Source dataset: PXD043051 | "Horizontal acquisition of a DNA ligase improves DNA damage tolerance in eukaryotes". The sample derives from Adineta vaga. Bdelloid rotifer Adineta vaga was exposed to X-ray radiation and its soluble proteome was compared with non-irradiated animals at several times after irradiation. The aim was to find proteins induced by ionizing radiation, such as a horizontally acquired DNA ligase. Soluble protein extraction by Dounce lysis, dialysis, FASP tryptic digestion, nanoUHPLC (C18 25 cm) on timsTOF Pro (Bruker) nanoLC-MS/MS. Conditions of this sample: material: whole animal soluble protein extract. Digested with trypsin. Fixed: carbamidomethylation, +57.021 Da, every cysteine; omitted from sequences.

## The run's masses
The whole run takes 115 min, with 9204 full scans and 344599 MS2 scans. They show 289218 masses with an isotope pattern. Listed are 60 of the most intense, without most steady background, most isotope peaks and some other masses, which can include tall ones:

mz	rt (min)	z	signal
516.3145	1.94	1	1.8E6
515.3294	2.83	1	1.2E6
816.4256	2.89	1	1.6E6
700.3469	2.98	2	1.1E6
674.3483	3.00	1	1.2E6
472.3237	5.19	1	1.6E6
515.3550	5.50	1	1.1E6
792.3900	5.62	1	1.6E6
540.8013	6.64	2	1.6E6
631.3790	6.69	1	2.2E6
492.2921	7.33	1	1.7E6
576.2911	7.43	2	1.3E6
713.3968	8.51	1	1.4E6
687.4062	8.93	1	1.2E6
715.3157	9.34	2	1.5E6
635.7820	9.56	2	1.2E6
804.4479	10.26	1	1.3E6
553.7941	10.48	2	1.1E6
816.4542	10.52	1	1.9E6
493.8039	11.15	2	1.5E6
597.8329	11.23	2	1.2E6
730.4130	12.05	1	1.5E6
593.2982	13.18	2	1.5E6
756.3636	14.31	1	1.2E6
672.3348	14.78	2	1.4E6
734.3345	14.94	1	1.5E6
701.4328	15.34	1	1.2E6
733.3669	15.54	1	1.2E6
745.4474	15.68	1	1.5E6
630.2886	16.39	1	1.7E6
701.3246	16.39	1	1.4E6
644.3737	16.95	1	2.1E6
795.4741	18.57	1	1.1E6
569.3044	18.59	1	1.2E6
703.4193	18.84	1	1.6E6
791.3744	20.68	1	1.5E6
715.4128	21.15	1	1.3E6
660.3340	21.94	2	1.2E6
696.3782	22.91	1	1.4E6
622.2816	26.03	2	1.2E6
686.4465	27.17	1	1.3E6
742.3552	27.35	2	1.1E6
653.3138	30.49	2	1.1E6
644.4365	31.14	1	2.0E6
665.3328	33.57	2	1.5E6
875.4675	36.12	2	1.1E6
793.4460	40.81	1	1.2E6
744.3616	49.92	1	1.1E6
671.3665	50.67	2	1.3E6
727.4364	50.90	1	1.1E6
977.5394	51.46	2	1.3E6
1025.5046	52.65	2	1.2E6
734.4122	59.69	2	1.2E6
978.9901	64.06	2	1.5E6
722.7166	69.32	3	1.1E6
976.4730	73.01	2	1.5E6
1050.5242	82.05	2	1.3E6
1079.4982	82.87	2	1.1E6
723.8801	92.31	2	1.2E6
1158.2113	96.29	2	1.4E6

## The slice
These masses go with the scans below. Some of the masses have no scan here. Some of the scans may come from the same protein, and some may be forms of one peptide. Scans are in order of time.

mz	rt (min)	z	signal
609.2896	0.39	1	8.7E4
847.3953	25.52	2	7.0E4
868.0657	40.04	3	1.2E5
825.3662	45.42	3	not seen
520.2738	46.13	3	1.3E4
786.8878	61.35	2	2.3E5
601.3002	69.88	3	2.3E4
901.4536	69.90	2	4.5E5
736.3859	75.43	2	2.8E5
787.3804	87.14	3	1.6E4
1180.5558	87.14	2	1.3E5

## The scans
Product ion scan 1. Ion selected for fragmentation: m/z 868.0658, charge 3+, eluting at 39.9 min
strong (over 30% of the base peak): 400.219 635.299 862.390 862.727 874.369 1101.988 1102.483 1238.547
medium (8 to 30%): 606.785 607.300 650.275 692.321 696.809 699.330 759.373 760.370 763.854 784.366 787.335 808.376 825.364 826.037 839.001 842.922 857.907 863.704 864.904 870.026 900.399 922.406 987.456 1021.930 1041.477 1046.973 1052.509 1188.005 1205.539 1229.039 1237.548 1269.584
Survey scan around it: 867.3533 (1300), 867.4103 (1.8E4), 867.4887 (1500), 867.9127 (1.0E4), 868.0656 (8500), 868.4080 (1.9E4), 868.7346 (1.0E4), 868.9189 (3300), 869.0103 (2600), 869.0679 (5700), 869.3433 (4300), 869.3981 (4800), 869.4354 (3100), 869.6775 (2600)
Assigned peaks: nothing assigned
Top candidate: none found

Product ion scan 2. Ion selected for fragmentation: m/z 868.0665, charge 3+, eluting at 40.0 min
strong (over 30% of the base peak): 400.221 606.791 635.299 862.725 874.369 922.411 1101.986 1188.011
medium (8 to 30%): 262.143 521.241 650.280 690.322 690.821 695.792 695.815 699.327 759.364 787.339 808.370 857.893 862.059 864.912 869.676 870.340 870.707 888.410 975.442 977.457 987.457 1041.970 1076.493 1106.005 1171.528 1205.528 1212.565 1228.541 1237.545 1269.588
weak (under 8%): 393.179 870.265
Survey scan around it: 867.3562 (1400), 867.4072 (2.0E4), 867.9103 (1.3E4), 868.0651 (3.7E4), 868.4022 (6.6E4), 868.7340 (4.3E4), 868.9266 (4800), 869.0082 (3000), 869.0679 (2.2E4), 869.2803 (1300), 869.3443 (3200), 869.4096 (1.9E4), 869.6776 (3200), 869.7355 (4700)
Assigned peaks: nothing assigned
Top candidate: none found

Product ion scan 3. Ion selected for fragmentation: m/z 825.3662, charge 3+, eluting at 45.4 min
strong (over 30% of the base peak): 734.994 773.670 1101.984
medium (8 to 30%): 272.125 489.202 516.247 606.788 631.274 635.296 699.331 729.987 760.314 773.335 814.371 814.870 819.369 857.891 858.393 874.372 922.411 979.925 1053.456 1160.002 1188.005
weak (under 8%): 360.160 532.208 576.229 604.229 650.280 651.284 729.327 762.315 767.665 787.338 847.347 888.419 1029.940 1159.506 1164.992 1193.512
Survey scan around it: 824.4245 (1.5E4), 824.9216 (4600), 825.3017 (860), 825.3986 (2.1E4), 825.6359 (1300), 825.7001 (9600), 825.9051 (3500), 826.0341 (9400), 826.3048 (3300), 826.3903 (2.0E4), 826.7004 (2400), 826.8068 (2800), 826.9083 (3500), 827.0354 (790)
Assigned peaks: nothing assigned
Top candidate: no reliable match

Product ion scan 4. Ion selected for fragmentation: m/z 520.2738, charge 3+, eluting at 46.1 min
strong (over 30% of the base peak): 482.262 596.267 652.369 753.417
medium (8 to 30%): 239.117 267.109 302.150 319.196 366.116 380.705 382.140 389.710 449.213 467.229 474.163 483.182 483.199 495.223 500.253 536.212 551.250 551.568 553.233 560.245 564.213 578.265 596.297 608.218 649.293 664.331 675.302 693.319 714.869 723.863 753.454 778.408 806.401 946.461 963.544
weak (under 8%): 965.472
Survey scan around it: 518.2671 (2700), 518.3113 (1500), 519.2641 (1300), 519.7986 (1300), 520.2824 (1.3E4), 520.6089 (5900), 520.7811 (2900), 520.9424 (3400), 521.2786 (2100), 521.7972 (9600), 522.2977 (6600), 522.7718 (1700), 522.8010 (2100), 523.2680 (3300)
Assigned peaks: {"319.196": "y3+ +TAK", "482.262": "y4+ +Y", "652.369": "y6+ +GL", "753.417": "y7+ +T", "963.544": "y9+ +PL", "495.223": "b4+", "596.267": "b5+ +T", "693.319": "b6+ +P", "806.401": "b7+ +L", "578.265": "b5-H2O+", "675.302": "b6-H2O+", "946.461": "b9-H2O+", "467.229": "a4+", "778.408": "a7+", "267.109": "int(EH)", "483.182": "int(DEHT)"}
Top candidate: LDEHTPLTGLYTAK
Match probability: 99%
Protein: a variant or close relative of Aldehyde dehydrogenase domain-containing protein (XAT740_LOCUS7971, A0A813ZLB1, Adineta ricciae)

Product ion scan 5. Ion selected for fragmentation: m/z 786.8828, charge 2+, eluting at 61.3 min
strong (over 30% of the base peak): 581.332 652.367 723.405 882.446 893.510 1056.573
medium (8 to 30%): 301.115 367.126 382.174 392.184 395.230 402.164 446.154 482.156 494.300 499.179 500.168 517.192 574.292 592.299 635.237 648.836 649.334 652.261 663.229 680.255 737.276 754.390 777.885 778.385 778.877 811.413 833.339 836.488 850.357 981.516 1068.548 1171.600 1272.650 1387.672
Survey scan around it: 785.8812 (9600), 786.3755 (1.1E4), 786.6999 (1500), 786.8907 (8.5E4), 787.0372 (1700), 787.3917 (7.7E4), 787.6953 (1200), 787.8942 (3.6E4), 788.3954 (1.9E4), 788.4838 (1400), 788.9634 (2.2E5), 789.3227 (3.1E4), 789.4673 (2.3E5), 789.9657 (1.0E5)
Assigned peaks: {"395.230": "y3+ +FTK", "494.300": "y4+ +V", "581.332": "y5+ +S", "652.367": "y6+ +A", "723.405": "y7+ +A", "836.488": "y8+ +L", "893.510": "y9+ +G", "1056.573": "y10+ +Y", "1272.650": "y12+ +SE", "1387.672": "y13+ +D", "301.115": "b3+ +AND", "517.192": "b5+ +SE", "680.255": "b6+ +Y", "737.276": "b7+ +G", "850.357": "b8+ +L", "499.179": "b5-H2O+", "500.168": "b5-NH3+", "663.229": "b6-NH3+", "833.339": "b8-NH3+", "652.261": "a6+", "777.885": "p-H2O++", "446.154": "int(NDSE)", "778.385": "p-H2O++ isotope"}
Top candidate: ANDSEYGLAASVFTK
Match probability: 99%
Protein: a variant or close relative of Aldehyde dehydrogenase domain-containing protein (XAT740_LOCUS7971, A0A813ZLB1, Adineta ricciae)

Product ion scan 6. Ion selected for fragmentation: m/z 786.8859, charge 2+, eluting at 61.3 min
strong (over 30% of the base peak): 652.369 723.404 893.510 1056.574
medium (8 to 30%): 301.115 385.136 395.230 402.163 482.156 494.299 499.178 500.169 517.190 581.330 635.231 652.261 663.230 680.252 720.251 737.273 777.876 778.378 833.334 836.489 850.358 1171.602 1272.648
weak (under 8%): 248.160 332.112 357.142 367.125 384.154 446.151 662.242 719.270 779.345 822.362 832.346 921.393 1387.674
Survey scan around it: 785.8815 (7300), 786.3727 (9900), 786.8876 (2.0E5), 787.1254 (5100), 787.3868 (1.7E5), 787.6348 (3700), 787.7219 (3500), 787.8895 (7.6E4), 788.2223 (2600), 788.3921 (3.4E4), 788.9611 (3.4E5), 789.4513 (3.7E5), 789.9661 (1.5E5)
The same precursor as scan 5 and at about the same time. Shared peaks include scan 5's y5+, y6+, y7+, y8+, y9+, y10+, y12+ and y13+.
Assigned peaks: {"248.160": "y2+ +TK", "395.230": "y3+ +F", "494.299": "y4+ +V", "581.330": "y5+ +S", "652.369": "y6+ +A", "723.404": "y7+ +A", "836.489": "y8+ +L", "893.510": "y9+ +G", "1056.574": "y10+ +Y", "1272.648": "y12+ +SE", "1387.674": "y13+ +D", "301.115": "b3+ +AND", "517.190": "b5+ +SE", "680.252": "b6+ +Y", "737.273": "b7+ +G", "850.358": "b8+ +L", "921.393": "b9+ +A", "499.178": "b5-H2O+", "662.242": "b6-H2O+", "663.230": "b6-NH3+", "719.270": "b7-H2O+", "720.251": "b7-NH3+", "832.346": "b8-H2O+", "833.334": "b8-NH3+", "652.261": "a6+", "822.362": "a8+", "777.876": "p-H2O++", "446.151": "int(NDSE)", "778.378": "p-H2O++ isotope"}
Top candidate: ANDSEYGLAASVFTK
Match probability: 99%
Protein: a variant or close relative of Aldehyde dehydrogenase domain-containing protein (XAT740_LOCUS7971, A0A813ZLB1, Adineta ricciae)

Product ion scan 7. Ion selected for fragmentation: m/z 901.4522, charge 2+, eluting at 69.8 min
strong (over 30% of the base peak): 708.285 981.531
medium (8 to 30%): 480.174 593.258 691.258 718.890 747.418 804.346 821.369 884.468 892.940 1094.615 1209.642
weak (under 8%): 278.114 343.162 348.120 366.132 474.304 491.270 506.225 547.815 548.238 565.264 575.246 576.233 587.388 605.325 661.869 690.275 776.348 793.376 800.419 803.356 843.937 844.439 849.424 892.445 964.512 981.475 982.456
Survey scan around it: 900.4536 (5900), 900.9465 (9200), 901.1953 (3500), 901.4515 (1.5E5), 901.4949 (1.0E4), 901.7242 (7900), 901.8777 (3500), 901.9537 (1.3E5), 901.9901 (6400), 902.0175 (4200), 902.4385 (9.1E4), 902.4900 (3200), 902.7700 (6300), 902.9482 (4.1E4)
Assigned peaks: {"474.304": "y4+", "587.388": "y5+ +I", "747.418": "y6+ +C", "981.531": "y8+ +PH", "491.270": "y8++", "1094.615": "y9+ +I", "547.815": "y9++", "1209.642": "y10+ +D", "605.325": "y10++", "661.869": "y11++ +I", "718.890": "y12++ +N", "800.419": "y13++ +Y", "843.937": "y14++ +S", "366.132": "b3+ +DSY", "480.174": "b4+ +N", "593.258": "b5+ +I", "708.285": "b6+ +D", "821.369": "b7+ +I", "964.512": "y8-NH3+", "348.120": "b3-H2O+", "575.246": "b5-H2O+", "576.233": "b5-NH3+", "690.275": "b6-H2O+", "691.258": "b6-NH3+", "803.356": "b7-H2O+", "804.346": "b7-NH3+", "565.264": "a5+", "793.376": "a7+", "892.445": "p-H2O++", "892.940": "p-NH3++", "278.114": "int(YN)", "343.162": "int(NID)", "506.225": "int(YNID)", "844.439": "y14++ isotope"}
Top candidate: DSYNIDIPHCISVLR
Match probability: 99%
Protein: a variant or close relative of Aldehyde dehydrogenase domain-containing protein (XAT740_LOCUS7971, A0A813ZLB1, Adineta ricciae)

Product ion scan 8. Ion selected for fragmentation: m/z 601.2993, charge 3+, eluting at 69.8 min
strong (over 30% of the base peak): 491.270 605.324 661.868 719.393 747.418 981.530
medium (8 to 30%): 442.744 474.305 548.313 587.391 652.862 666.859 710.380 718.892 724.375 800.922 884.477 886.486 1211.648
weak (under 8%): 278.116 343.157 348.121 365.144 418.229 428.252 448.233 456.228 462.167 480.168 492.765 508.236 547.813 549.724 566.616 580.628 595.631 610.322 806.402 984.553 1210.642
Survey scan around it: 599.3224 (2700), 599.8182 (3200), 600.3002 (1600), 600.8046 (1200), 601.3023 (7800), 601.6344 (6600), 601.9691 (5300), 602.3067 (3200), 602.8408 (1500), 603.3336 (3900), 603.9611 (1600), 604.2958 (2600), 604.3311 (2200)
Same neutral mass as scan 7, at another charge and at about the same time. Recurring here: that scan's y5+, y6+, y8+, y8++, y9++, y10++, y11++ and y12++.
Assigned peaks: {"474.305": "y4+", "587.391": "y5+ +I", "747.418": "y6+ +C", "884.477": "y7+ +H", "442.744": "y7++", "981.530": "y8+ +P", "491.270": "y8++", "547.813": "y9++ +I", "605.324": "y10++ +D", "661.868": "y11++ +I", "718.892": "y12++ +N", "480.168": "b4+", "652.862": "y11-H2O++", "710.380": "y12-NH3++", "348.121": "b3-H2O+", "462.167": "b4-H2O+", "595.631": "p-NH3+++", "278.116": "int(YN)", "365.144": "int(SYN)", "508.236": "int(IPHC)", "719.393": "y12++ isotope"}
Top candidate: DSYNIDIPHCISVLR
Match probability: 99%
Protein: a variant or close relative of Aldehyde dehydrogenase domain-containing protein (XAT740_LOCUS7971, A0A813ZLB1, Adineta ricciae)

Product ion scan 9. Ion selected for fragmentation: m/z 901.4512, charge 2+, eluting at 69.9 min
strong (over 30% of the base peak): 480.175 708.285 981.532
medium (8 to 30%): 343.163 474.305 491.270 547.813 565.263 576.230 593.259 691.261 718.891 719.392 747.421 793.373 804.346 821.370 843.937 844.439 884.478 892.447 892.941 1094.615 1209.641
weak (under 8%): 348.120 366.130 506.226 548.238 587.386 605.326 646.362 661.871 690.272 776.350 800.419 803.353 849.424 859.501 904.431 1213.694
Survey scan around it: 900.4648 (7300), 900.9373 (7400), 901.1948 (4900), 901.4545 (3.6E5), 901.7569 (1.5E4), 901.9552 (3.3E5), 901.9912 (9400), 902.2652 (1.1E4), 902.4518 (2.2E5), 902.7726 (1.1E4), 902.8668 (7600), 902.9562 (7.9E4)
Same precursor as scan 7 and at about the same time. Shared peaks include scan 7's y9+, y9++, y10+, y10++, y11++, y12++, y13++ and y14++.
Assigned peaks: {"474.305": "y4+", "587.386": "y5+ +I", "747.421": "y6+ +C", "884.478": "y7+ +H", "981.532": "y8+ +P", "491.270": "y8++", "1094.615": "y9+ +I", "547.813": "y9++", "1209.641": "y10+ +D", "605.326": "y10++", "661.871": "y11++ +I", "718.891": "y12++ +N", "800.419": "y13++ +Y", "843.937": "y14++ +S", "366.130": "b3+ +DSY", "480.175": "b4+ +N", "593.259": "b5+ +I", "708.285": "b6+ +D", "821.370": "b7+ +I", "348.120": "b3-H2O+", "576.230": "b5-NH3+", "690.272": "b6-H2O+", "691.261": "b6-NH3+", "803.353": "b7-H2O+", "804.346": "b7-NH3+", "565.263": "a5+", "793.373": "a7+", "892.447": "p-H2O++", "892.941": "p-NH3++", "343.163": "int(NID)", "506.226": "int(YNID)", "719.392": "y12++ isotope", "844.439": "y14++ isotope"}
Top candidate: DSYNIDIPHCISVLR
Match probability: 99%
Protein: a variant or close relative of Aldehyde dehydrogenase domain-containing protein (XAT740_LOCUS7971, A0A813ZLB1, Adineta ricciae)

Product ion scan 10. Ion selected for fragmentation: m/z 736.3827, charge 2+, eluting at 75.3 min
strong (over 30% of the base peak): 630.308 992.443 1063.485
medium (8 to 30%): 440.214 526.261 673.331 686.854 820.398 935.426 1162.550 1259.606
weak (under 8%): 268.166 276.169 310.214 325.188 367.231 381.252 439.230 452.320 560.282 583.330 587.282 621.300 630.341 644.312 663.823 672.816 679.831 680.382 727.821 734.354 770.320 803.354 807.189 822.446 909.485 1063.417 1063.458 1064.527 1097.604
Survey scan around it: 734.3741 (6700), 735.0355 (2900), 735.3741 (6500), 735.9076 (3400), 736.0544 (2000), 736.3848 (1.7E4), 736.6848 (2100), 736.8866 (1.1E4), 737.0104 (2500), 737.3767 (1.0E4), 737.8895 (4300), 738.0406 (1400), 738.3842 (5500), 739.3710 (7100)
Assigned peaks: {"276.169": "y2+ +TR", "439.230": "y3+ +Y", "526.261": "y4+ +S", "673.331": "y5+ +F", "820.398": "y6+ +F", "935.426": "y7+ +D", "992.443": "y8+ +G", "1063.485": "y9+ +A", "1162.550": "y10+ +V", "1259.606": "y11+ +P", "630.308": "y11++", "686.854": "y12++ +L", "310.214": "b3+ +VLP", "621.300": "y11-H2O++", "268.166": "int(PVA)", "325.188": "int(PVAG)", "381.252": "int(LPVA)", "440.214": "int(PVAGD)", "587.282": "int(PVAGDF)"}
Top candidate: VLPVAGDFFSYTR
Match probability: 99%
Protein: a variant or close relative of Aldehyde dehydrogenase domain-containing protein (XAT740_LOCUS7971, A0A813ZLB1, Adineta ricciae)

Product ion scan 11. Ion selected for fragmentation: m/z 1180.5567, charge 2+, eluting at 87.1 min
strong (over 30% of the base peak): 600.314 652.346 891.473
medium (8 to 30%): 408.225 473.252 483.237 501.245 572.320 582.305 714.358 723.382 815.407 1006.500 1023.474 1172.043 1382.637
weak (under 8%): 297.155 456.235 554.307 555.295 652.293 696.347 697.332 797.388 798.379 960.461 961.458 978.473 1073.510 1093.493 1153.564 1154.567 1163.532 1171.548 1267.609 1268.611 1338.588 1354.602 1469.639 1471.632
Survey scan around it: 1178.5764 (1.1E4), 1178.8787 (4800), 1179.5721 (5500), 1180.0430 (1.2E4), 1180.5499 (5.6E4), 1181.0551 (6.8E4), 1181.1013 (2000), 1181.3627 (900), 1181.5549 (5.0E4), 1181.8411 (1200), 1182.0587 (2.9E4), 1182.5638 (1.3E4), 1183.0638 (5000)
Assigned peaks: {"408.225": "y4+", "555.295": "y5+ +F", "652.346": "y6+ +P", "723.382": "y7+ +A", "891.473": "y9+ +PA", "1006.500": "y10+ +D", "1153.564": "y11+ +F", "1267.609": "y12+ +N", "1382.637": "y13+ +D", "1023.474": "y18++", "501.245": "b5+", "600.314": "b6+ +V", "714.358": "b7+ +N", "815.407": "b8+ +T", "978.473": "b9+ +Y", "1093.493": "b10+ +D", "1354.602": "b12+ +NF", "1469.639": "b13+ +D", "297.155": "b4-H2O+", "483.237": "b5-H2O+", "582.305": "b6-H2O+", "696.347": "b7-H2O+", "697.332": "b7-NH3+", "797.388": "b8-H2O+", "798.379": "b8-NH3+", "960.461": "b9-H2O+", "473.252": "a5+", "572.320": "a6+", "1171.548": "p-H2O++", "1172.043": "p-NH3++", "961.458": "b9-H2O+ isotope", "1154.567": "y11+ isotope", "1268.611": "y12+ isotope"}
Top candidate: AGSVWVNTYDNFDPAAPFGGFK
Match probability: 99%
Protein: a variant or close relative of Aldehyde dehydrogenase domain-containing protein (XAT740_LOCUS7971, A0A813ZLB1, Adineta ricciae)

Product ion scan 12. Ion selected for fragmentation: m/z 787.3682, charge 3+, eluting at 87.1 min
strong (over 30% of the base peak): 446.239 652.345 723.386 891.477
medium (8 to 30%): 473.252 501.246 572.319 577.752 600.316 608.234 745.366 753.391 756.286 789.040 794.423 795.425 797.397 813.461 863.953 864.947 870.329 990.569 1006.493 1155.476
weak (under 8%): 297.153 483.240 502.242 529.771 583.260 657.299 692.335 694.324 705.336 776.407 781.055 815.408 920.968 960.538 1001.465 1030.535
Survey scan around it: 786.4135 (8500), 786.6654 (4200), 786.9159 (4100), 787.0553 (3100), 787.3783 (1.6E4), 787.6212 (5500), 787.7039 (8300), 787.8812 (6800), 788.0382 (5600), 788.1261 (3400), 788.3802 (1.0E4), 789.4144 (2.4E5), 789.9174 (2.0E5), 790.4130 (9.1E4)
The same neutral mass as scan 11, at another charge and at about the same time. The peaks in common include that scan's b5+, b6+, b8+, y6+, y7+, y9+ and y10+.
Assigned peaks: {"652.345": "y6+", "723.386": "y7+ +A", "794.423": "y8+ +A", "891.477": "y9+ +P", "446.239": "y9++", "1006.493": "y10+ +D", "501.246": "b5+", "600.316": "b6+ +V", "815.408": "b8+ +NT", "297.153": "b4-H2O+", "483.240": "b5-H2O+", "797.397": "b8-H2O+", "473.252": "a5+", "572.319": "a6+"}
Top candidate: AGSVWVNTYDNFDPAAPFGGFK
Match probability: 90%
Protein: a variant or close relative of Aldehyde dehydrogenase domain-containing protein (XAT740_LOCUS7971, A0A813ZLB1, Adineta ricciae)

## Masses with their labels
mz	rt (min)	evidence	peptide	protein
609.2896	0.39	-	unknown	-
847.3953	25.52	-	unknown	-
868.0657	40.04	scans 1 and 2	unknown	-
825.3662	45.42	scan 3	unknown	-
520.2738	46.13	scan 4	LDEHTPLTGLYTAK	a variant or close relative of Aldehyde dehydrogenase domain-containing protein (A0A813ZLB1)
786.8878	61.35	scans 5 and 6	ANDSEYGLAASVFTK	a variant or close relative of Aldehyde dehydrogenase domain-containing protein (A0A813ZLB1)
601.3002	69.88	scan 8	DSYNIDIPHCISVLR	a variant or close relative of Aldehyde dehydrogenase domain-containing protein (A0A813ZLB1)
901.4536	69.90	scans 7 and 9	DSYNIDIPHCISVLR	a variant or close relative of Aldehyde dehydrogenase domain-containing protein (A0A813ZLB1)
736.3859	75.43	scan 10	VLPVAGDFFSYTR	a variant or close relative of Aldehyde dehydrogenase domain-containing protein (A0A813ZLB1)
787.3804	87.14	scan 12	AGSVWVNTYDNFDPAAPFGGFK	a variant or close relative of Aldehyde dehydrogenase domain-containing protein (A0A813ZLB1)
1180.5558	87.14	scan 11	AGSVWVNTYDNFDPAAPFGGFK	a variant or close relative of Aldehyde dehydrogenase domain-containing protein (A0A813ZLB1)

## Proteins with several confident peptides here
- Scans 4, 5, 6, 7, 8, 9, 10, 11 and 12: 5 peptides of Aldehyde dehydrogenase domain-containing protein (XAT740_LOCUS7971, A0A813ZLB1, Adineta ricciae) or of its close relatives.